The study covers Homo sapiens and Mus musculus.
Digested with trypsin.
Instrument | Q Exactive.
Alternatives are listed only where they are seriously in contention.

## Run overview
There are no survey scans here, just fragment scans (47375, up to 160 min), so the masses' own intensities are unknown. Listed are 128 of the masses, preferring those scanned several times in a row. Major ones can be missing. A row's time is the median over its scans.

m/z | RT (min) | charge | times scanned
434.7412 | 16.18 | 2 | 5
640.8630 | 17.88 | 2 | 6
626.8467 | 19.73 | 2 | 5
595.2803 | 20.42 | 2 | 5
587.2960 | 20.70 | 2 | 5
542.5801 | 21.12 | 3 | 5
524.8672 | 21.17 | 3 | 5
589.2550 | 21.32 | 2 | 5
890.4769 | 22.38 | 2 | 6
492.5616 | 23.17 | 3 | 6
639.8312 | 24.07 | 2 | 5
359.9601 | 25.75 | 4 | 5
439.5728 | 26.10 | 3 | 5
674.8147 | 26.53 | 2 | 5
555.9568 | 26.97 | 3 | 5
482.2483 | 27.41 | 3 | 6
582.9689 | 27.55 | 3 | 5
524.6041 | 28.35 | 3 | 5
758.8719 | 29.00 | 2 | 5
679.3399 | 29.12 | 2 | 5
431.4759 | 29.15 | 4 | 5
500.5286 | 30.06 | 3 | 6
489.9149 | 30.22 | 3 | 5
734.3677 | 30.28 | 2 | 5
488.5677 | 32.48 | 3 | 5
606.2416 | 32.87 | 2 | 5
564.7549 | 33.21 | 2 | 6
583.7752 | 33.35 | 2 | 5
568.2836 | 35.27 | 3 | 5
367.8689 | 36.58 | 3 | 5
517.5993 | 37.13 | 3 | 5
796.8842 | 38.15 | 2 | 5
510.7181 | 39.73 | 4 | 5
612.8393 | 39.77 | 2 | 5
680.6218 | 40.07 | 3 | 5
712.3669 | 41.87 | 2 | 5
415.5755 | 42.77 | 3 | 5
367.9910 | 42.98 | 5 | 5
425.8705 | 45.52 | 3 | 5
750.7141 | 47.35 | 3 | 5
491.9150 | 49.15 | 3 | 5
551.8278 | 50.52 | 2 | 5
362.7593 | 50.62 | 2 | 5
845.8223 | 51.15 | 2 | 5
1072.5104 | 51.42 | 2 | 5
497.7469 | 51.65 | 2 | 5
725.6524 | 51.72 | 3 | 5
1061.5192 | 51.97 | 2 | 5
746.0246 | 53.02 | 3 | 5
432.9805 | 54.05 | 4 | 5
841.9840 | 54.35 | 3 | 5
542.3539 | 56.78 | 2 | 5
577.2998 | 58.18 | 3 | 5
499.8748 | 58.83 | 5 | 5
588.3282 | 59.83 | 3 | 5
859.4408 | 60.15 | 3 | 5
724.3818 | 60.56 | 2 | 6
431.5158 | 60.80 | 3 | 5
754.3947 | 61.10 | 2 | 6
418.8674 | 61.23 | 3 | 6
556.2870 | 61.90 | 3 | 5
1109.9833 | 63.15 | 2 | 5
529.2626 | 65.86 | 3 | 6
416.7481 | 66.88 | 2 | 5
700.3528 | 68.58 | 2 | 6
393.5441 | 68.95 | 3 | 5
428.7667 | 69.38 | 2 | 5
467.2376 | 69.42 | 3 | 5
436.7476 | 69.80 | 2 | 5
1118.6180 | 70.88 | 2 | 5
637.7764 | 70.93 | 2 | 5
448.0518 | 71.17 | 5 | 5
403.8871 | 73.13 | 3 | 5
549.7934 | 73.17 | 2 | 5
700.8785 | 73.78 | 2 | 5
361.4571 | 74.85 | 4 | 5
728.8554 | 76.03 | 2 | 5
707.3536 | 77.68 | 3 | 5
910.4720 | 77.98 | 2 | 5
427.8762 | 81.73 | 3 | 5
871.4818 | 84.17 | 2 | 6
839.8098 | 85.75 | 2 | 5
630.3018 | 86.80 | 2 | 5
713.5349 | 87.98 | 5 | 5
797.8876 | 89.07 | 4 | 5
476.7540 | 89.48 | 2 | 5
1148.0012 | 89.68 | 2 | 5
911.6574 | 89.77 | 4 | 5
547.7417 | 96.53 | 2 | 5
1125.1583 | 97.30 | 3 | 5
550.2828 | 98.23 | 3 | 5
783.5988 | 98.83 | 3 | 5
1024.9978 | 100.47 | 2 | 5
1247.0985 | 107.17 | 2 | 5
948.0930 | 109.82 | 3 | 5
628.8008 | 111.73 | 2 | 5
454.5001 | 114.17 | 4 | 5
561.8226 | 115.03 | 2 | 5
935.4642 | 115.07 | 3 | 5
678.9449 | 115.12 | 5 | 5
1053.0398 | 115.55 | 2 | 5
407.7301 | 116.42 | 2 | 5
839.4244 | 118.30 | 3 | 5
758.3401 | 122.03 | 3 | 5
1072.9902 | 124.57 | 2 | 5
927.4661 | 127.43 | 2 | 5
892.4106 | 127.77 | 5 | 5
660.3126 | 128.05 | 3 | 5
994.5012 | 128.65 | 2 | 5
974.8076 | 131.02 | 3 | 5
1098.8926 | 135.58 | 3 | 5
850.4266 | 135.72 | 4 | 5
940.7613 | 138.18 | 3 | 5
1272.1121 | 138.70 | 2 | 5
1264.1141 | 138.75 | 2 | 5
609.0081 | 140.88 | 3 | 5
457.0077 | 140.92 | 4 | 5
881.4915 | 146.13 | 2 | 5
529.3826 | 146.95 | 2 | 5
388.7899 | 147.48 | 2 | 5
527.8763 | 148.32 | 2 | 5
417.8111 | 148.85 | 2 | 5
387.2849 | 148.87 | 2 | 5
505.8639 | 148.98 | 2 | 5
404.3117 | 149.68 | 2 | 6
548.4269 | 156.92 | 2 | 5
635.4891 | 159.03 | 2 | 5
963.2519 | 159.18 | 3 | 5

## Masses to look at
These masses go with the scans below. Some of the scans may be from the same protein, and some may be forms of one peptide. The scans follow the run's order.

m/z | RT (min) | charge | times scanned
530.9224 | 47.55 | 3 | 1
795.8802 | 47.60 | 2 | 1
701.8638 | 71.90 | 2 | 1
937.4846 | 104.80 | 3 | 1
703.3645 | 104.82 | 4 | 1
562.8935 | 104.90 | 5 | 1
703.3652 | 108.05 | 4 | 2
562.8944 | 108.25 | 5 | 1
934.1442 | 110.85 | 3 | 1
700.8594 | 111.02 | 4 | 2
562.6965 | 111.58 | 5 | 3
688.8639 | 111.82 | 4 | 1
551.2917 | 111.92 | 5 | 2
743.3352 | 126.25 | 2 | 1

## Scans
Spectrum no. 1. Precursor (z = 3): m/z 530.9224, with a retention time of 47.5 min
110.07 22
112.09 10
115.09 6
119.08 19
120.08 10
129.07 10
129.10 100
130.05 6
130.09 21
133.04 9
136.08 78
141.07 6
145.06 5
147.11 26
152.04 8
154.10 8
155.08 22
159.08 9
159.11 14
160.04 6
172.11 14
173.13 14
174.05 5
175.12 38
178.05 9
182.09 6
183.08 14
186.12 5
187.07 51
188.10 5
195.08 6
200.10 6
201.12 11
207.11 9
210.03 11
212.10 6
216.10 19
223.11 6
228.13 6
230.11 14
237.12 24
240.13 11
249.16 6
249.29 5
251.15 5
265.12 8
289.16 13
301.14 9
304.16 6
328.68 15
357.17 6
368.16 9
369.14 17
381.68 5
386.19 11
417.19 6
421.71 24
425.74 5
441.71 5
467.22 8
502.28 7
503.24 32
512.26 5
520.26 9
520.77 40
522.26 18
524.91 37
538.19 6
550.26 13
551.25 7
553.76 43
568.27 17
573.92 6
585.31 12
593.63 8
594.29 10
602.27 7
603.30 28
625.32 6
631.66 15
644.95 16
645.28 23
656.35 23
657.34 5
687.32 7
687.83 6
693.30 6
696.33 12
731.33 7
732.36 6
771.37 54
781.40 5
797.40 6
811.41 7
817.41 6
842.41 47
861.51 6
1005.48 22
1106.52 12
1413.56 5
Interpreted peaks:
  175.12 y1 +R
  304.16 y2 +E
  585.31 y4 +H[Oxidation]K
  656.35 y5 +A
  328.68 y5 2+
  771.37 y6 +D
  386.19 y6 2+
  842.41 y7 +A
  421.71 y7 2+
  1005.48 y8 +Y
  503.24 y8 2+
  1106.52 y9 +T
  553.76 y9 2+
  603.30 y10 2+ +V
  696.33 y12 2+ +GE
  200.10 b2 +QA
  594.29 y10-H2O 2+
  182.09 b2-H2O
  183.08 b2-NH3
  368.16 b4-H2O
  369.14 b4-NH3
  467.22 b5-H2O
  568.27 b6-H2O
  731.33 b7-H2O
  172.11 a2
  524.91 precursor-H2O 3+
  129.07 int. AG
  159.08 int. GE-CO
  173.13 int. VT-CO
  187.07 int. GE
  201.12 int. VT
  237.12 int. TY-CO
  265.12 int. TY
  110.07 H immonium
  112.09 R-NH3 immonium
  136.08 Y immonium
Proposed peptide: QAGEVTYADAH[Oxidation]KER
Estimated confidence: fair

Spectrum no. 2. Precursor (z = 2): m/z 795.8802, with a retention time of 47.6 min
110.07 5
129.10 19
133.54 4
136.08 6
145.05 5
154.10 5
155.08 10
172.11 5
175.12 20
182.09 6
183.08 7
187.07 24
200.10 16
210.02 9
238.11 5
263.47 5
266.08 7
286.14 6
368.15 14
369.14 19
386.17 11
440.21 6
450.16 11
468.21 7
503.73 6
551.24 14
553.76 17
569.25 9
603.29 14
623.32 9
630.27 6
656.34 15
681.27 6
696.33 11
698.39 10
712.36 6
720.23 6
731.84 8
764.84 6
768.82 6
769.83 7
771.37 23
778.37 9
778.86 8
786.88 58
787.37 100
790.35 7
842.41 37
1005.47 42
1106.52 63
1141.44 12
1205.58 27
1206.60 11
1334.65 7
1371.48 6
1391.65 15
Interpreted peaks:
  175.12 y1 +R
  656.34 y5
  771.37 y6 +D
  842.41 y7 +A
  1005.47 y8 +Y
  1106.52 y9 +T
  553.76 y9 2+
  1205.58 y10 +V
  603.29 y10 2+
  1391.65 y12 +GE
  696.33 y12 2+
  731.84 y13 2+ +A
  200.10 b2 +QA
  386.17 b4 +GE
  182.09 b2-H2O
  183.08 b2-NH3
  368.15 b4-H2O
  369.14 b4-NH3
  468.21 b5-NH3
  569.25 b6-NH3
  172.11 a2
  787.37 precursor-NH3 2+
  187.07 int. GE
  286.14 int. GEV
  110.07 H immonium
  136.08 Y immonium
Proposed peptide: QAGEVTYADAH[Oxidation]KER
Estimated confidence: fair

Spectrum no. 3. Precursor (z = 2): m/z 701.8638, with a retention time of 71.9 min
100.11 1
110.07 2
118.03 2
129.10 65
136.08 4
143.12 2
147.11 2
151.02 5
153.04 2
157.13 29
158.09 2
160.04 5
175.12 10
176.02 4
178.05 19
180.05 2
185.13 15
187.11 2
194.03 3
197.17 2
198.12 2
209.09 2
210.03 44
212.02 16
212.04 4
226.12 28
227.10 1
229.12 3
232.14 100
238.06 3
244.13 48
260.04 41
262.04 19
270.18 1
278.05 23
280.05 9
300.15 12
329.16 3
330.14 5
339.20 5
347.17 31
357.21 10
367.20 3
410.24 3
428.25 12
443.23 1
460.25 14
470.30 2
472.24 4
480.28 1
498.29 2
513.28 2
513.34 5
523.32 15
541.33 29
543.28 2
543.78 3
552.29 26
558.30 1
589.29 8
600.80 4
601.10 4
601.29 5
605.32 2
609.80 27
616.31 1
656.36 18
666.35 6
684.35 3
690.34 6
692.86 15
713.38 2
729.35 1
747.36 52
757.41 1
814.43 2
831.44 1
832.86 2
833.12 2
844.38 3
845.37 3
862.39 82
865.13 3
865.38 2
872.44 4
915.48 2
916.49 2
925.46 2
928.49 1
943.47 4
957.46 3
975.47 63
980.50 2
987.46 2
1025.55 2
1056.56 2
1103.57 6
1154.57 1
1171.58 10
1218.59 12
Interpreted peaks:
  175.12 y1 +R
  232.14 y2 +G
  347.17 y3 +N[Deamidated]
  460.25 y4 +I
  589.29 y5 +E
  690.34 y6 +T
  747.36 y7 +G
  862.39 y8 +D
  975.47 y9 +L
  1103.57 y10 +K
  552.29 y10 2+
  1218.59 y11 +D
  609.80 y11 2+
  666.35 y12 2+ +L
  185.13 b2 +AL
  300.15 b3 +D
  428.25 b4 +K
  541.33 b5 +L
  656.36 b6 +D
  713.38 b7 +G
  814.43 b8 +T
  943.47 b9 +E
  472.24 b9 2+
  1056.56 b10 +I
  1171.58 b11 +N[Deamidated]
  158.09 y1-NH3
  329.16 y3-H2O
  330.14 y3-NH3
  443.23 y4-NH3
  729.35 y7-H2O
  844.38 y8-H2O
  845.37 y8-NH3
  957.46 y9-H2O
  543.28 y10-H2O 2+
  543.78 y10-NH3 2+
  600.80 y11-H2O 2+
  601.29 y11-NH3 2+
  410.24 b4-H2O
  523.32 b5-H2O
  925.46 b9-H2O
  1154.57 b11-NH3
  157.13 a2
  513.34 a5
  915.48 a9
  692.86 precursor-H2O 2+
  229.12 int. LD
  244.13 int. DK
  357.21 int. LDK
  470.30 int. LDKL
  916.49 a9 iso1
Proposed peptide: ALDKLDGTEIN[Deamidated]GR
Estimated confidence: firm

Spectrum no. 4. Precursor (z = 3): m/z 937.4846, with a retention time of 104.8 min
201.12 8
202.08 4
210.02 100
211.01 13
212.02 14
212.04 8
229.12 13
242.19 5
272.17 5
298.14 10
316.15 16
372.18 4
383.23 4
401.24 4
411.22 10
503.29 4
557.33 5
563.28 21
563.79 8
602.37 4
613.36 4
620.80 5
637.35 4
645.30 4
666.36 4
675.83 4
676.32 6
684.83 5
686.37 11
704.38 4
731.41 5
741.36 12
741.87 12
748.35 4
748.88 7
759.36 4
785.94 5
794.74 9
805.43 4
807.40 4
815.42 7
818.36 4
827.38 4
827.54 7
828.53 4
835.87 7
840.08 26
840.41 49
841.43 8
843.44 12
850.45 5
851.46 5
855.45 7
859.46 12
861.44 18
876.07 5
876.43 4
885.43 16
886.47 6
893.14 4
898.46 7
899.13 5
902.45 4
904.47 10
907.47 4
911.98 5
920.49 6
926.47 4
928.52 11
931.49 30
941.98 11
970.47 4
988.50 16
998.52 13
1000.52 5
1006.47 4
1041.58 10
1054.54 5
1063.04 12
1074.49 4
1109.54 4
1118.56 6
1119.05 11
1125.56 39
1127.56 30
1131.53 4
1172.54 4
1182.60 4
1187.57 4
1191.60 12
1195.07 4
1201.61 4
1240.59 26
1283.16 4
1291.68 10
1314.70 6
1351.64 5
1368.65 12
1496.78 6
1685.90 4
Interpreted peaks:
  503.29 y4
  602.37 y5 +V
  731.41 y6 +E
  859.46 y7 +Q
  988.50 y8 +E
  1125.56 y9 +H
  563.28 y9 2+
  1240.59 y10 +N[Deamidated]
  620.80 y10 2+
  1368.65 y11 +Q
  684.83 y11 2+
  748.88 y12 2+ +K
  805.43 y13 2+ +L
  885.43 y14 2+ +C[Carbamidomethyl]
  941.98 y15 2+ +I
  998.52 y16 2+ +L
  1063.04 y17 2+ +E
  1127.56 y18 2+ +E
  1191.60 y19 2+ +K
  1291.68 y21 2+ +SL
  861.44 y21 3+
  904.47 y22 3+ +E
  229.12 b2 +VE
  316.15 b3 +S
  557.33 b5 +LK
  686.37 b6 +E
  815.42 b7 +E
  1041.58 b9 +LI
  1201.61 b10 +C[Carbamidomethyl]
  1314.70 b11 +L
  785.94 b13 2+ +KQ
  1685.90 b14 +N[Deamidated]
  843.44 b14 2+
  911.98 b15 2+ +H
  1351.64 y11-NH3
  675.83 y11-H2O 2+
  676.32 y11-NH3 2+
  876.43 y14-H2O 2+
  1054.54 y17-NH3 2+
  1118.56 y18-H2O 2+
  1119.05 y18-NH3 2+
  1182.60 y19-H2O 2+
  1283.16 y21-NH3 2+
  298.14 b3-H2O
  411.22 b4-H2O
  201.12 a2
  931.49 precursor-H2O 3+
  242.19 int. LK
Proposed peptide: VESLKEELIC[Carbamidomethyl]LKQN[Deamidated]HEQEVNTLR
Estimated confidence: tentative
Alternative assignments: VESLKEELLC[Carbamidomethyl]LKQN[Deamidated]HEQEVNTLR - tentative

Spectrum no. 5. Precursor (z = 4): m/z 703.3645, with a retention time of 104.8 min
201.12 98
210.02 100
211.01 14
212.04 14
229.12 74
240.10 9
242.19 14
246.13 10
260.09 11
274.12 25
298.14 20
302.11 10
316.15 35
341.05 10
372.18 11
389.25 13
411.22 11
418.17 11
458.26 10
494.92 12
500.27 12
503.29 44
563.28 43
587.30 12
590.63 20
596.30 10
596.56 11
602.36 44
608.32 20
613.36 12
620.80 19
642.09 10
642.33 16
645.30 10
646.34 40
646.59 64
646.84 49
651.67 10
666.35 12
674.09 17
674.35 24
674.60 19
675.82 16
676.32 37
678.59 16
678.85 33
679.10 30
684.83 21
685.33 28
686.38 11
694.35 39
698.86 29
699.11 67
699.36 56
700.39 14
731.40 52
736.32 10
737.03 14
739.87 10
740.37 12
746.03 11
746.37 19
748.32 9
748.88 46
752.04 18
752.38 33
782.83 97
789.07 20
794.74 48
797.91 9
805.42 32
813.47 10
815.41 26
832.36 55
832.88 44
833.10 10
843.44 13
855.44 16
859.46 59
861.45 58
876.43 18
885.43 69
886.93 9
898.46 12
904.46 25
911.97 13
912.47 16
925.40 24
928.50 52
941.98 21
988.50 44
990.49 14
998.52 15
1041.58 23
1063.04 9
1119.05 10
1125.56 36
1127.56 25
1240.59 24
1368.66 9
Interpreted peaks:
  389.25 y3 +TLR
  503.29 y4 +N
  602.36 y5 +V
  731.40 y6 +E
  859.46 y7 +Q
  988.50 y8 +E
  1125.56 y9 +H
  563.28 y9 2+
  1240.59 y10 +N[Deamidated]
  620.80 y10 2+
  1368.66 y11 +Q
  684.83 y11 2+
  748.88 y12 2+ +K
  805.42 y13 2+ +L
  885.43 y14 2+ +C[Carbamidomethyl]
  590.63 y14 3+
  941.98 y15 2+ +I
  998.52 y16 2+ +L
  1063.04 y17 2+ +E
  1127.56 y18 2+ +E
  752.04 y18 3+
  794.74 y19 3+ +K
  861.45 y21 3+ +SL
  646.34 y21 4+
  904.46 y22 3+ +E
  678.59 y22 4+
  229.12 b2 +VE
  316.15 b3 +S
  686.38 b6 +LKE
  815.41 b7 +E
  928.50 b8 +L
  1041.58 b9 +I
  843.44 b14 2+
  911.97 b15 2+ +H
  608.32 b15 3+
  737.03 b18 3+ +EQE
  675.82 y11-H2O 2+
  676.32 y11-NH3 2+
  739.87 y12-H2O 2+
  740.37 y12-NH3 2+
  876.43 y14-H2O 2+
  1119.05 y18-NH3 2+
  298.14 b3-H2O
  411.22 b4-H2O
  201.12 a2
  698.86 precursor-H2O 4+
  699.11 precursor-NH3 4+
  242.19 int. LK
  458.26 int. ESLK
  500.27 int. LKEE
  646.59 y21 4+ iso1
  646.84 y21 4+ iso2
  678.85 y22 4+ iso1
  679.10 y22 4+ iso2
  685.33 y11 2+ iso1
  699.36 precursor-NH3 4+ iso1
  752.38 y18 3+ iso1
  912.47 b15 2+ iso1
Proposed peptide: VESLKEELIC[Carbamidomethyl]LKQN[Deamidated]HEQEVNTLR
Estimated confidence: tentative
Alternative assignments: VESLKEELLC[Carbamidomethyl]LKQN[Deamidated]HEQEVNTLR - tentative

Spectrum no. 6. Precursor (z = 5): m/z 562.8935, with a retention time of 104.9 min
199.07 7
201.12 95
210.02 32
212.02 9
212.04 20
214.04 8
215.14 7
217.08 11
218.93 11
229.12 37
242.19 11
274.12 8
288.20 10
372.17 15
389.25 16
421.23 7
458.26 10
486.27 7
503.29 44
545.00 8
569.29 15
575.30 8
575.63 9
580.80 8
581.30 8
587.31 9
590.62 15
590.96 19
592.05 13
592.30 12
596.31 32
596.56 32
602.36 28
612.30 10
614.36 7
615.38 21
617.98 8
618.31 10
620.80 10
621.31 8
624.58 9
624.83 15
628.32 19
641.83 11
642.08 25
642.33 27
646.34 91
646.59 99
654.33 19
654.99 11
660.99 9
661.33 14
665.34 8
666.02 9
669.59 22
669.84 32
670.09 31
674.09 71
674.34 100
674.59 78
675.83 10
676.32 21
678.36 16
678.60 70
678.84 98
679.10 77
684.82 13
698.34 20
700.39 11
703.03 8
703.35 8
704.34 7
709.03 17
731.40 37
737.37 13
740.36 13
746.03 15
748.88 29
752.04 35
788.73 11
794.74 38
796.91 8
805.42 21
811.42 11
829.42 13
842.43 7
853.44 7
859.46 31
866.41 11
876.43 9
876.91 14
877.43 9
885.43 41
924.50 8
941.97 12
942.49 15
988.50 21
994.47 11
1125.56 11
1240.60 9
Interpreted peaks:
  288.20 y2 +LR
  389.25 y3 +T
  503.29 y4 +N
  602.36 y5 +V
  731.40 y6 +E
  859.46 y7 +Q
  988.50 y8 +E
  1125.56 y9 +H
  1240.60 y10 +N[Deamidated]
  620.80 y10 2+
  684.82 y11 2+ +Q
  748.88 y12 2+ +K
  805.42 y13 2+ +L
  885.43 y14 2+ +C[Carbamidomethyl]
  590.62 y14 3+
  941.97 y15 2+ +I
  628.32 y15 3+
  666.02 y16 3+ +L
  709.03 y17 3+ +E
  752.04 y18 3+ +E
  794.74 y19 3+ +K
  229.12 b2 +VE
  486.27 y4-NH3
  842.43 y7-NH3
  421.23 y7-H2O 2+
  675.83 y11-H2O 2+
  676.32 y11-NH3 2+
  740.36 y12-NH3 2+
  796.91 y13-NH3 2+
  876.43 y14-H2O 2+
  876.91 y14-NH3 2+
  592.30 b10-H2O 2+
  201.12 a2
  372.17 int. EEL
  458.26 int. ESLK
  590.96 y14 3+ iso1
Proposed peptide: VESLKEELIC[Carbamidomethyl]LKQN[Deamidated]HEQEVNTLR
Estimated confidence: tentative
Alternative assignments: VESLKEELLC[Carbamidomethyl]LKQN[Deamidated]HEQEVNTLR - tentative

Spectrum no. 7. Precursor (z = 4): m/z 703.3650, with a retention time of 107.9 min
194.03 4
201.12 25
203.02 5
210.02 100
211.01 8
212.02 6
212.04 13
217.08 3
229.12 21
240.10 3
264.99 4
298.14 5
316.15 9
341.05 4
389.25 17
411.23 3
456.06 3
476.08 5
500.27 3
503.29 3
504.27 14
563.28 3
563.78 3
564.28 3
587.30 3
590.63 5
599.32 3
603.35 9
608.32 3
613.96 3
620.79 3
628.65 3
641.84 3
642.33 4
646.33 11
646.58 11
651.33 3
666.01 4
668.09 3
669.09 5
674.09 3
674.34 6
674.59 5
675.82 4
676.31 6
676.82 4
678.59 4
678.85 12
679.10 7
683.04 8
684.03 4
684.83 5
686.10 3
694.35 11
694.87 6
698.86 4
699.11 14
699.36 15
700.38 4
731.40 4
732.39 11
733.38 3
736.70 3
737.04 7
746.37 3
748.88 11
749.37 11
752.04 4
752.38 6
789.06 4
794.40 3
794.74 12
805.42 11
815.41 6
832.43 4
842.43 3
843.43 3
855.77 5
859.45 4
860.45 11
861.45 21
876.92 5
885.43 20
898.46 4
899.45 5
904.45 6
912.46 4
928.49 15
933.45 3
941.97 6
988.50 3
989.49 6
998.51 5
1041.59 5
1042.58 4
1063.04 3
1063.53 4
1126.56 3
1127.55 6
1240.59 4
Interpreted peaks:
  389.25 y3 +TLR
  504.27 y4 +N[Deamidated]
  603.35 y5 +V
  732.39 y6 +E
  860.45 y7 +Q
  989.49 y8 +E
  1126.56 y9 +H
  563.78 y9 2+
  1240.59 y10 +N
  620.79 y10 2+
  684.83 y11 2+ +Q
  748.88 y12 2+ +K
  805.42 y13 2+ +L
  885.43 y14 2+ +C[Carbamidomethyl]
  590.63 y14 3+
  941.97 y15 2+ +I
  998.51 y16 2+ +L
  666.01 y16 3+
  1063.04 y17 2+ +E
  1127.55 y18 2+ +E
  752.04 y18 3+
  794.74 y19 3+ +K
  832.43 y20 3+ +L
  861.45 y21 3+ +S
  646.33 y21 4+
  904.45 y22 3+ +E
  678.59 y22 4+
  229.12 b2 +VE
  316.15 b3 +S
  815.41 b7
  928.49 b8 +L
  1041.59 b9 +I
  736.70 b18 3+
  842.43 y7-H2O
  843.43 y7-NH3
  675.82 y11-H2O 2+
  676.31 y11-NH3 2+
  876.92 y14-NH3 2+
  933.45 y15-NH3 2+
  298.14 b3-H2O
  411.23 b4-H2O
  201.12 a2
  698.86 precursor-H2O 4+
  699.11 precursor-NH3 4+
  217.08 int. ES
  500.27 int. LKEE
  564.28 y9 2+ iso1
  646.58 y21 4+ iso1
  678.85 y22 4+ iso1
  679.10 y22 4+ iso2
  699.36 precursor-NH3 4+ iso1
  737.04 b18 3+ iso1
  749.37 y12 2+ iso1
  752.38 y18 3+ iso1
Proposed peptide: VESLKEELIC[Carbamidomethyl]LKQNHEQEVN[Deamidated]TLR
Estimated confidence: tentative
Alternative assignments: VESLKEELLC[Carbamidomethyl]LKQNHEQEVN[Deamidated]TLR - tentative

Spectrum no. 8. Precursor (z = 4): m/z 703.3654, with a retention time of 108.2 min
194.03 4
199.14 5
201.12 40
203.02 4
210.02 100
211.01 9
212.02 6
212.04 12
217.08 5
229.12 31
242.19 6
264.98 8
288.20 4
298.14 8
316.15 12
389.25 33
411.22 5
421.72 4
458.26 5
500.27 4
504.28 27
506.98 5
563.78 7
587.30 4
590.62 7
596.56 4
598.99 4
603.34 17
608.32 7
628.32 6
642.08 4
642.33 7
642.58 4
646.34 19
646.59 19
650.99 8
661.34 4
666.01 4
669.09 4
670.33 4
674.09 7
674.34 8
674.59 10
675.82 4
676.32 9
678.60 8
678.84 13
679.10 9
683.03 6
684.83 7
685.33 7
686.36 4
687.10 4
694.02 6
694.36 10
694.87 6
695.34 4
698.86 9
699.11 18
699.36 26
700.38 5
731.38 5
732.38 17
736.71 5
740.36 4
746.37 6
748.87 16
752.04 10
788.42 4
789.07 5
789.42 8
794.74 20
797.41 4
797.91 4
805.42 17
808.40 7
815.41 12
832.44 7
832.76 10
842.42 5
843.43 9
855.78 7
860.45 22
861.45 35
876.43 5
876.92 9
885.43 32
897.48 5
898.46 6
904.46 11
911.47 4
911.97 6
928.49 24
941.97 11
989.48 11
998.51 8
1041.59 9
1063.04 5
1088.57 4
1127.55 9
Interpreted peaks:
  288.20 y2 +LR
  389.25 y3 +T
  504.28 y4 +N[Deamidated]
  603.34 y5 +V
  732.38 y6 +E
  860.45 y7 +Q
  989.48 y8 +E
  563.78 y9 2+ +H
  684.83 y11 2+ +QN
  748.87 y12 2+ +K
  805.42 y13 2+ +L
  885.43 y14 2+ +C[Carbamidomethyl]
  590.62 y14 3+
  941.97 y15 2+ +I
  628.32 y15 3+
  998.51 y16 2+ +L
  666.01 y16 3+
  1063.04 y17 2+ +E
  1127.55 y18 2+ +E
  752.04 y18 3+
  794.74 y19 3+ +K
  832.44 y20 3+ +L
  861.45 y21 3+ +S
  646.34 y21 4+
  904.46 y22 3+ +E
  678.60 y22 4+
  229.12 b2 +VE
  316.15 b3 +S
  686.36 b6 +LKE
  815.41 b7 +E
  928.49 b8 +L
  1041.59 b9 +I
  911.47 b15 2+
  650.99 b16 3+ +E
  736.71 b18 3+ +QE
  842.42 y7-H2O
  843.43 y7-NH3
  421.72 y7-H2O 2+
  675.82 y11-H2O 2+
  676.32 y11-NH3 2+
  740.36 y12-NH3 2+
  876.43 y14-H2O 2+
  876.92 y14-NH3 2+
  298.14 b3-H2O
  411.22 b4-H2O
  797.41 b7-H2O
  201.12 a2
  698.86 precursor-H2O 4+
  699.11 precursor-NH3 4+
  217.08 int. ES
  242.19 int. LK
  458.26 int. ESLK
  500.27 int. LKEE
  646.59 y21 4+ iso1
  678.84 y22 4+ iso1
  679.10 y22 4+ iso2
  685.33 y11 2+ iso1
  699.36 precursor-NH3 4+ iso1
  911.97 b15 2+ iso1
Proposed peptide: VESLKEELIC[Carbamidomethyl]LKQNHEQEVN[Deamidated]TLR
Estimated confidence: tentative
Alternative assignments: VESLKEELLC[Carbamidomethyl]LKQNHEQEVN[Deamidated]TLR - tentative

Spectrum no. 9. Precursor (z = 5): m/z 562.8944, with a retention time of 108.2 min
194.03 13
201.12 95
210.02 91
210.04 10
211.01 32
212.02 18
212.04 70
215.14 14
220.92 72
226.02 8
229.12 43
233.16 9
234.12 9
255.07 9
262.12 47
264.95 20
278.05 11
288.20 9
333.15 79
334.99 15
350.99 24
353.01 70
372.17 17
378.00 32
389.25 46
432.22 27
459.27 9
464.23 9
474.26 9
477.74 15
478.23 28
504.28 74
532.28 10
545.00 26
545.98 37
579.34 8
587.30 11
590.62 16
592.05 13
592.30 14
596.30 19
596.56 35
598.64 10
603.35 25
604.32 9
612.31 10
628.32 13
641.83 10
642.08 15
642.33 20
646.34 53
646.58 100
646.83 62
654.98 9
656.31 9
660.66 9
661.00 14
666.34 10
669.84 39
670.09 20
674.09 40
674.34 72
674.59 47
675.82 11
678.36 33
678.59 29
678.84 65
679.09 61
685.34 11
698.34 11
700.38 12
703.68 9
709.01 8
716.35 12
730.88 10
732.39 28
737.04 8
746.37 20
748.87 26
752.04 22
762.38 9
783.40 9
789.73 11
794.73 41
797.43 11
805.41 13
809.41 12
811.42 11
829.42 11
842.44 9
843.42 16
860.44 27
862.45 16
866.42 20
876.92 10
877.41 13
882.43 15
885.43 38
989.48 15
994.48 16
Interpreted peaks:
  288.20 y2 +LR
  389.25 y3 +T
  504.28 y4 +N[Deamidated]
  603.35 y5 +V
  732.39 y6 +E
  860.44 y7 +Q
  989.48 y8 +E
  748.87 y12 2+
  805.41 y13 2+ +L
  885.43 y14 2+ +C[Carbamidomethyl]
  590.62 y14 3+
  628.32 y15 3+ +I
  752.04 y18 3+ +EEL
  794.73 y19 3+ +K
  229.12 b2 +VE
  842.44 y7-H2O
  843.42 y7-NH3
  675.82 y11-H2O 2+
  876.92 y14-NH3 2+
  592.30 b10-H2O 2+
  201.12 a2
Proposed peptide: VESLKEELIC[Carbamidomethyl]LKQNHEQEVN[Deamidated]TLR
Estimated confidence: tentative
Alternative assignments: VESLKEELLC[Carbamidomethyl]LKQNHEQEVN[Deamidated]TLR - tentative

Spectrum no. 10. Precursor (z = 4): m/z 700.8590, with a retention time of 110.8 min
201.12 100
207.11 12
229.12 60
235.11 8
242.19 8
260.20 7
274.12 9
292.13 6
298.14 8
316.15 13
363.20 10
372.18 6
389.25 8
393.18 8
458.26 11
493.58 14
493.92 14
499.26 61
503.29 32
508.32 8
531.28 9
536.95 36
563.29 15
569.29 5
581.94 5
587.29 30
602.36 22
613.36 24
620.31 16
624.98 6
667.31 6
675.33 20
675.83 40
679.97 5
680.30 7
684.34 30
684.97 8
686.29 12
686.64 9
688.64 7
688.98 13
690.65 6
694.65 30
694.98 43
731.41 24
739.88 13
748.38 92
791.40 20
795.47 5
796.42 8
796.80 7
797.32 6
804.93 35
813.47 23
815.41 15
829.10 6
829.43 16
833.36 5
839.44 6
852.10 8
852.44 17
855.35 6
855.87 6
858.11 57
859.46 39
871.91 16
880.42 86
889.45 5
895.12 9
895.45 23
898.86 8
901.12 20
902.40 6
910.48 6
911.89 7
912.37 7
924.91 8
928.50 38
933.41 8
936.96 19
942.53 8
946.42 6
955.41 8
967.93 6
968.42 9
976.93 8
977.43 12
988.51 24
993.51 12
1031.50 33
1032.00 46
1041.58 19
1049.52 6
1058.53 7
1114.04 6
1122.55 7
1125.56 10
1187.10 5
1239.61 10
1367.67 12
Interpreted peaks:
  389.25 y3 +TLR
  503.29 y4 +N
  602.36 y5 +V
  731.41 y6 +E
  859.46 y7 +Q
  988.51 y8 +E
  1125.56 y9 +H
  563.29 y9 2+
  1239.61 y10 +N
  620.31 y10 2+
  1367.67 y11 +Q
  684.34 y11 2+
  748.38 y12 2+ +K
  499.26 y12 3+
  804.93 y13 2+ +L
  536.95 y13 3+
  880.42 y14 2+ +C[Trioxidation]
  936.96 y15 2+ +I
  624.98 y15 3+
  993.51 y16 2+ +L
  1122.55 y18 2+ +EE
  791.40 y19 3+ +K
  829.10 y20 3+ +L
  858.11 y21 3+ +S
  901.12 y22 3+ +E
  229.12 b2 +VE
  316.15 b3 +S
  815.41 b7
  928.50 b8 +L
  1041.58 b9 +I
  675.33 y11-H2O 2+
  675.83 y11-NH3 2+
  739.88 y12-NH3 2+
  796.42 y13-NH3 2+
  871.91 y14-NH3 2+
  1049.52 y17-NH3 2+
  1114.04 y18-NH3 2+
  298.14 b3-H2O
  910.48 b8-H2O
  829.43 b14-H2O 2+
  201.12 a2
  242.19 int. LK
  372.18 int. EEL
  393.18 int. C[Trioxidation]LK
  458.26 int. ESLK
Proposed peptide: VESLKEELIC[Trioxidation]LKQNHEQEVNTLR
Estimated confidence: tentative
Alternative assignments: VESLKEELLC[Trioxidation]LKQNHEQEVNTLR - tentative

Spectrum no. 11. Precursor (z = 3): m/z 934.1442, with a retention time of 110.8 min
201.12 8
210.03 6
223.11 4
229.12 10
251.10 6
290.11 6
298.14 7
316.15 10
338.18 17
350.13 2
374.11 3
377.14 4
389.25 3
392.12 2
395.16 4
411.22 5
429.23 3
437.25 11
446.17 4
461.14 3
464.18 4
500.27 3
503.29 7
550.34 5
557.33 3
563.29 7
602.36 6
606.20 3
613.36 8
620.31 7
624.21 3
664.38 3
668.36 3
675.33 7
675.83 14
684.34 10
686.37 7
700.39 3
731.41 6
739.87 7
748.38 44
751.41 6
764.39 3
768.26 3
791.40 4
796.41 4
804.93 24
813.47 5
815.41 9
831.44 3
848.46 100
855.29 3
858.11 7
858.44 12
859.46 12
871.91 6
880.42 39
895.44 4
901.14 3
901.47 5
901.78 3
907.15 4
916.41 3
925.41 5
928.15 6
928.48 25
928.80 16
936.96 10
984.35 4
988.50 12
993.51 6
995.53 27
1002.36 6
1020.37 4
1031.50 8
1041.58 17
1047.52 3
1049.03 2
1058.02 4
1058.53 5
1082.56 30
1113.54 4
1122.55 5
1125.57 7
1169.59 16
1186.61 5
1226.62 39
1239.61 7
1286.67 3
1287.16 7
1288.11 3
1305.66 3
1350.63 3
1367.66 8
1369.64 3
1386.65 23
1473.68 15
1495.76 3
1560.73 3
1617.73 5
Interpreted peaks:
  389.25 y3 +TLR
  503.29 y4 +N
  602.36 y5 +V
  731.41 y6 +E
  859.46 y7 +Q
  988.50 y8 +E
  1125.57 y9 +H
  563.29 y9 2+
  1239.61 y10 +N
  620.31 y10 2+
  1367.66 y11 +Q
  684.34 y11 2+
  1495.76 y12 +K
  748.38 y12 2+
  804.93 y13 2+ +L
  880.42 y14 2+ +C[Trioxidation]
  936.96 y15 2+ +I
  993.51 y16 2+ +L
  1058.02 y17 2+ +E
  1122.55 y18 2+ +E
  1186.61 y19 2+ +K
  858.11 y21 3+ +SL
  229.12 b2 +VE
  316.15 b3 +S
  429.23 b4 +L
  557.33 b5 +K
  686.37 b6 +E
  815.41 b7 +E
  1041.58 b9 +LI
  1305.66 b11 +C[Trioxidation]L
  1350.63 y11-NH3
  675.33 y11-H2O 2+
  675.83 y11-NH3 2+
  739.87 y12-NH3 2+
  796.41 y13-NH3 2+
  871.91 y14-NH3 2+
  1049.03 y17-H2O 2+
  1113.54 y18-H2O 2+
  298.14 b3-H2O
  411.22 b4-H2O
  668.36 b6-H2O
  201.12 a2
  500.27 int. LKEE
  858.44 y21 3+ iso1
  1058.53 y17 2+ iso1
Proposed peptide: VESLKEELIC[Trioxidation]LKQNHEQEVNTLR
Estimated confidence: tentative
Alternative assignments: VESLKEELLC[Trioxidation]LKQNHEQEVNTLR - tentative

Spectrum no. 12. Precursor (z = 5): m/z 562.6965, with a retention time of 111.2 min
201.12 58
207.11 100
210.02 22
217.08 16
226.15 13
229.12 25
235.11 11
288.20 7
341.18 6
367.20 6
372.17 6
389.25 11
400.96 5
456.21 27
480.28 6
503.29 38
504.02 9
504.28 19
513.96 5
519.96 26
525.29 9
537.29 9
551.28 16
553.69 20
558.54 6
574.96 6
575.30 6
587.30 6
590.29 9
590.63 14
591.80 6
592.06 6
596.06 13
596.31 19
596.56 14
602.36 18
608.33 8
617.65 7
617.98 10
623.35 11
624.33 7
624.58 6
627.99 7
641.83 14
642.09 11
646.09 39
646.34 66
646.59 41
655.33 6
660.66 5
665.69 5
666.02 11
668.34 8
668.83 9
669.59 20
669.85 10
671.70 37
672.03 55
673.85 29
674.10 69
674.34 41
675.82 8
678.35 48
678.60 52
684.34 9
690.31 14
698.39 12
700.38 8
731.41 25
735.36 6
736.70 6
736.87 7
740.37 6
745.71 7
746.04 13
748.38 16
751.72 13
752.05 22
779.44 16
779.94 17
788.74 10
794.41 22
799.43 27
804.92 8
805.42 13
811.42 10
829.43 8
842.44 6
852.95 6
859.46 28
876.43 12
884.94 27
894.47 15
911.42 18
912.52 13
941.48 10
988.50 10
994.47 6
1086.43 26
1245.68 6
Interpreted peaks:
  288.20 y2 +LR
  389.25 y3 +T
  503.29 y4 +N
  602.36 y5 +V
  731.41 y6 +E
  859.46 y7 +Q
  988.50 y8 +E
  684.34 y11 2+ +QNH
  748.38 y12 2+ +K
  804.92 y13 2+ +L
  884.94 y14 2+ +C[Carbamidomethyl]
  590.29 y14 3+
  941.48 y15 2+ +I
  627.99 y15 3+
  665.69 y16 3+ +L
  751.72 y18 3+ +EE
  794.41 y19 3+ +K
  229.12 b2 +VE
  736.70 b18 3+
  842.44 y7-NH3
  675.82 y11-NH3 2+
  876.43 y14-NH3 2+
  201.12 a2
  372.17 int. EEL
  590.63 y14 3+ iso1
  666.02 y16 3+ iso1
  752.05 y18 3+ iso1
  805.42 y13 2+ iso1
Proposed peptide: VESLKEELIC[Carbamidomethyl]LKQNHEQEVNTLR
Estimated confidence: tentative
Alternative assignments: VESLKEELLC[Carbamidomethyl]LKQNHEQEVNTLR - tentative

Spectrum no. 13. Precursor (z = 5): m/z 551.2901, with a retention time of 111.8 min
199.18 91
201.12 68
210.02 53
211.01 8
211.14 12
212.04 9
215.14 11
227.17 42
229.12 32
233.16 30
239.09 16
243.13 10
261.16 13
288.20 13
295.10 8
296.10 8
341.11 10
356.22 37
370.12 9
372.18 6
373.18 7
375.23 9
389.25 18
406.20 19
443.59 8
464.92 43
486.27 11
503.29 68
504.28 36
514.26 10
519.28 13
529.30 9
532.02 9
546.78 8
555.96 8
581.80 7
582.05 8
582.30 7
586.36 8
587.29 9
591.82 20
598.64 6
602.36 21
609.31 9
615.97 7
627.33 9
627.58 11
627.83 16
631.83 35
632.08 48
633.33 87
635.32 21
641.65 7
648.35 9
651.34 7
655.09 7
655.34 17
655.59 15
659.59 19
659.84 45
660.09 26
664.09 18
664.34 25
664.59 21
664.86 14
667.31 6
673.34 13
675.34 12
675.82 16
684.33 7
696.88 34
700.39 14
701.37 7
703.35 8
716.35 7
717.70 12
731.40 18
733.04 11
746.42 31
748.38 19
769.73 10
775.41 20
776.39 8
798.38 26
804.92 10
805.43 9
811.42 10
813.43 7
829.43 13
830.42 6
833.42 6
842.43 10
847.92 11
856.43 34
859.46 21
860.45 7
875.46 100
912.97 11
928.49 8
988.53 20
Interpreted peaks:
  288.20 y2 +LR
  389.25 y3 +T
  503.29 y4 +N
  602.36 y5 +V
  731.40 y6 +E
  859.46 y7 +Q
  684.33 y11 2+
  748.38 y12 2+ +K
  804.92 y13 2+ +L
  856.43 y14 2+ +C
  912.97 y15 2+ +I
  775.41 y19 3+
  229.12 b2 +VE
  928.49 b8
  717.70 b18 3+
  486.27 y4-NH3
  842.43 y7-NH3
  675.34 y11-H2O 2+
  675.82 y11-NH3 2+
  847.92 y14-NH3 2+
  798.38 b7-NH3
  805.43 b14-H2O 2+
  201.12 a2
  356.22 int. ELI
Proposed peptide: VESLKEELICLKQNHEQEVNTLR
Estimated confidence: tentative
Alternative assignments: VESLKEELLCLKQNHEQEVNTLR - tentative

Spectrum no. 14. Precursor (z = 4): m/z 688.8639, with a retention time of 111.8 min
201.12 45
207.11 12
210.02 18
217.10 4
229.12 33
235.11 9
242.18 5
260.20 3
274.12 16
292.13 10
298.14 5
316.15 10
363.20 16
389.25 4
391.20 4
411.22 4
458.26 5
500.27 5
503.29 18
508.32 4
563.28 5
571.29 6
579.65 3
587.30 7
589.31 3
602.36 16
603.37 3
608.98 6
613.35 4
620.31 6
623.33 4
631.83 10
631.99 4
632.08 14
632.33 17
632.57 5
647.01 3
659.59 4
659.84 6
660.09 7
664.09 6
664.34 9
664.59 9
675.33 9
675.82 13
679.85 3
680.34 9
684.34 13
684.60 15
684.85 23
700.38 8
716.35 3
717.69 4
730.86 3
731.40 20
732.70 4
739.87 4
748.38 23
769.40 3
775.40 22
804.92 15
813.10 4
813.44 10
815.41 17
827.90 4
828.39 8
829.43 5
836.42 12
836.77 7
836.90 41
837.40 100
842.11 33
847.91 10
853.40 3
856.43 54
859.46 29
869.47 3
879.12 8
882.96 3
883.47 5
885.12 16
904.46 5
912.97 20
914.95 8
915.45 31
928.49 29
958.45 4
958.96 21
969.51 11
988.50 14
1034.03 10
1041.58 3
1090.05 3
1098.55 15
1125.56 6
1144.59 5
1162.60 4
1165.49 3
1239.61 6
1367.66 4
Interpreted peaks:
  389.25 y3 +TLR
  503.29 y4 +N
  602.36 y5 +V
  731.40 y6 +E
  859.46 y7 +Q
  988.50 y8 +E
  1125.56 y9 +H
  563.28 y9 2+
  1239.61 y10 +N
  620.31 y10 2+
  1367.66 y11 +Q
  748.38 y12 2+ +K
  804.92 y13 2+ +L
  856.43 y14 2+ +C
  571.29 y14 3+
  912.97 y15 2+ +I
  608.98 y15 3+
  969.51 y16 2+ +L
  1034.03 y17 2+ +E
  1098.55 y18 2+ +E
  732.70 y18 3+
  1162.60 y19 2+ +K
  775.40 y19 3+
  813.10 y20 3+ +L
  842.11 y21 3+ +S
  631.83 y21 4+
  885.12 y22 3+ +E
  664.09 y22 4+
  229.12 b2 +VE
  316.15 b3 +S
  815.41 b7
  928.49 b8 +L
  1041.58 b9 +I
  1144.59 b10 +C
  882.96 b15 2+
  631.99 b16 3+ +E
  717.69 b18 3+ +QE
  675.33 y11-H2O 2+
  675.82 y11-NH3 2+
  739.87 y12-NH3 2+
  847.91 y14-NH3 2+
  904.46 y15-NH3 2+
  1090.05 y18-NH3 2+
  298.14 b3-H2O
  411.22 b4-H2O
  201.12 a2
  684.60 precursor-NH3 4+
  217.10 int. IC
  242.18 int. LK
  458.26 int. ESLK
  500.27 int. LKEE
  632.08 y21 4+ iso1
  632.33 y21 4+ iso2
  664.34 y22 4+ iso1
  664.59 y22 4+ iso2
  684.85 precursor-NH3 4+ iso1
  813.44 y20 3+ iso1
  883.47 b15 2+ iso1
Proposed peptide: VESLKEELICLKQNHEQEVNTLR
Estimated confidence: tentative
Alternative assignments: VESLKEELLCLKQNHEQEVNTLR - tentative

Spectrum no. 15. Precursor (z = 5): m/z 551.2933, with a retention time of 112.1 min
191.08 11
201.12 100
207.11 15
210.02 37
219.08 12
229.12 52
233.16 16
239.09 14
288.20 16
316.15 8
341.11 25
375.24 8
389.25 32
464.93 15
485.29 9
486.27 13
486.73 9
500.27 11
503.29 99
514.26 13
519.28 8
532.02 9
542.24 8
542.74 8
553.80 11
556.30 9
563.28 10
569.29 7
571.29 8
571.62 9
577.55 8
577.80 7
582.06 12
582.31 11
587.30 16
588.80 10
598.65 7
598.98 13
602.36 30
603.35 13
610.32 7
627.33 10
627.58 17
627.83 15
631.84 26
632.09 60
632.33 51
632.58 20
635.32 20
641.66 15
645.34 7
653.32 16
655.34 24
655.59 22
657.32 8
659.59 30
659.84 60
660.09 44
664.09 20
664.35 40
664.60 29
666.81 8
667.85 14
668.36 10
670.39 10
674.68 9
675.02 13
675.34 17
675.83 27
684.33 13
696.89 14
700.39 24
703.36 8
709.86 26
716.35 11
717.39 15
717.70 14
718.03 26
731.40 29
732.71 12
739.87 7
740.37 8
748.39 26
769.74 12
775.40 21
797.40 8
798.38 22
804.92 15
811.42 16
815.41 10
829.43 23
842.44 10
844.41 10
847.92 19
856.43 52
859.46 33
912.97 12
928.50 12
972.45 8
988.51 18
Interpreted peaks:
  288.20 y2 +LR
  389.25 y3 +T
  503.29 y4 +N
  602.36 y5 +V
  731.40 y6 +E
  859.46 y7 +Q
  988.51 y8 +E
  563.28 y9 2+ +H
  684.33 y11 2+ +QN
  748.39 y12 2+ +K
  804.92 y13 2+ +L
  856.43 y14 2+ +C
  571.29 y14 3+
  912.97 y15 2+ +I
  732.71 y18 3+ +EEL
  775.40 y19 3+ +K
  229.12 b2 +VE
  316.15 b3 +S
  815.41 b7
  928.50 b8 +L
  674.68 b17 3+
  717.70 b18 3+ +E
  486.27 y4-NH3
  842.44 y7-NH3
  675.34 y11-H2O 2+
  675.83 y11-NH3 2+
  739.87 y12-NH3 2+
  847.92 y14-NH3 2+
  668.36 b6-H2O
  797.40 b7-H2O
  201.12 a2
  500.27 int. LKEE
  571.62 y14 3+ iso1
  675.02 b17 3+ iso1
  718.03 b18 3+ iso1
  740.37 y12-NH3 2+ iso1
Proposed peptide: VESLKEELICLKQNHEQEVNTLR
Estimated confidence: tentative
Alternative assignments: VESLKEELLCLKQNHEQEVNTLR - tentative

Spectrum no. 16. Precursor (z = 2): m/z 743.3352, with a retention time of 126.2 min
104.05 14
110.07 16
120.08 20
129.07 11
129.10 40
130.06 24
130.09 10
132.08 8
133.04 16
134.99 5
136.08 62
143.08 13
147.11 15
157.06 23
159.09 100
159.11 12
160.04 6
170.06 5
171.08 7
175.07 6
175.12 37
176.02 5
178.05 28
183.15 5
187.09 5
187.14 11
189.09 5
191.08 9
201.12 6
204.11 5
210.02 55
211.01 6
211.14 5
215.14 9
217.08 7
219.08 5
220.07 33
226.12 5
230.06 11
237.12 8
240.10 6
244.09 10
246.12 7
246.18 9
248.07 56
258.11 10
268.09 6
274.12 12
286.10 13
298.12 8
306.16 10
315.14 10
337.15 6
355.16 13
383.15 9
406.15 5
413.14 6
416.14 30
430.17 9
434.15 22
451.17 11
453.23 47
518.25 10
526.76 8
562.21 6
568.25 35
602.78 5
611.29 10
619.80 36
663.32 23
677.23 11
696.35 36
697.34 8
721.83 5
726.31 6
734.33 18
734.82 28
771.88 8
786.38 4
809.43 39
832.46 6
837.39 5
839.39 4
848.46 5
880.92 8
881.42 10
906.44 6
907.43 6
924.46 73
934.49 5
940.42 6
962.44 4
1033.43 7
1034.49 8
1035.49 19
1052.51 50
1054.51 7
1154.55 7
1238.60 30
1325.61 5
Interpreted peaks:
  175.12 y1 +R
  306.16 y2 +M
  453.23 y3 +F
  568.25 y4 +D
  696.35 y5 +K
  809.43 y6 +L
  924.46 y7 +D
  1052.51 y8 +Q
  526.76 y8 2+
  1238.60 y9 +W
  619.80 y9 2+
  663.32 y10 2+ +S
  248.07 b2 +C[Carbamidomethyl]S
  434.15 b3 +W
  562.21 b4 +Q
  677.23 b5 +D
  1033.43 b8 +LKD
  906.44 y7-H2O
  907.43 y7-NH3
  1035.49 y8-NH3
  518.25 y8-NH3 2+
  611.29 y9-NH3 2+
  230.06 b2-H2O
  416.14 b3-H2O
  133.04 a1
  220.07 a2
  406.15 a3
  734.33 precursor-H2O 2+
  734.82 precursor-NH3 2+
  244.09 int. QD
  246.12 int. SW-CO
  274.12 int. SW
  315.14 int. WQ
  430.17 int. WQD
  104.05 M immonium
  120.08 F immonium
  159.09 W immonium
Proposed peptide: C[Carbamidomethyl]SWQDLKDFMR
Estimated confidence: firm

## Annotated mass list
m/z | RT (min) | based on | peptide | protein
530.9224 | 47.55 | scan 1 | QAGEVTYADAH[Oxidation]KER (uncertain) | SRSF6, if the peptide is right
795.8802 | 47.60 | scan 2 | QAGEVTYADAH[Oxidation]KER (uncertain) | SRSF6, if the peptide is right
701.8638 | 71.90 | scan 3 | ALDKLDGTEIN[Deamidated]GR | SRSF6
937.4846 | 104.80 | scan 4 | VESLKEELIC[Carbamidomethyl]LKQN[Deamidated]HEQEVNTLR (I or L uncertain) | KRT33A of Homo sapiens (or a close relative), a contaminant
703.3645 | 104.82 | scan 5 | VESLKEELIC[Carbamidomethyl]LKQN[Deamidated]HEQEVNTLR (I or L uncertain) | KRT33A of Homo sapiens (or a close relative), a contaminant
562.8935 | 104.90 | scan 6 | VESLKEELIC[Carbamidomethyl]LKQN[Deamidated]HEQEVNTLR (I or L uncertain) | KRT33A of Homo sapiens (or a close relative), a contaminant
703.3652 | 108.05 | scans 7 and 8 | VESLKEELIC[Carbamidomethyl]LKQNHEQEVN[Deamidated]TLR (I or L uncertain) | KRT33A of Homo sapiens (or a close relative), a contaminant
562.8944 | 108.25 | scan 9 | VESLKEELIC[Carbamidomethyl]LKQNHEQEVN[Deamidated]TLR (I or L uncertain) | KRT33A of Homo sapiens (or a close relative), a contaminant
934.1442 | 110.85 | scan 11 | VESLKEELIC[Trioxidation]LKQNHEQEVNTLR (I or L uncertain) | KRT33A of Homo sapiens (or a close relative), a contaminant
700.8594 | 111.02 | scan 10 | VESLKEELIC[Trioxidation]LKQNHEQEVNTLR (I or L uncertain) | KRT33A of Homo sapiens (or a close relative), a contaminant
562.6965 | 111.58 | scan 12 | VESLKEELIC[Carbamidomethyl]LKQNHEQEVNTLR (I or L uncertain) | KRT33A of Homo sapiens (or a close relative), a contaminant
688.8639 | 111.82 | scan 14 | VESLKEELICLKQNHEQEVNTLR (I or L uncertain) | KRT33A of Homo sapiens (or a close relative), a contaminant
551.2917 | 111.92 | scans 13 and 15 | VESLKEELICLKQNHEQEVNTLR (I or L uncertain) | KRT33A of Homo sapiens (or a close relative), a contaminant
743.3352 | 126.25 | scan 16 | C[Carbamidomethyl]SWQDLKDFMR | SRSF6

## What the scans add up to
- Scans 3 and 16: 2 peptides of Serine/arginine-rich splicing factor 6 (SRSF6, Q13247, Homo sapiens). These scans cover residues 121-131 and 162-174 of its 344 residues. Scans 1 and 2 may belong here too.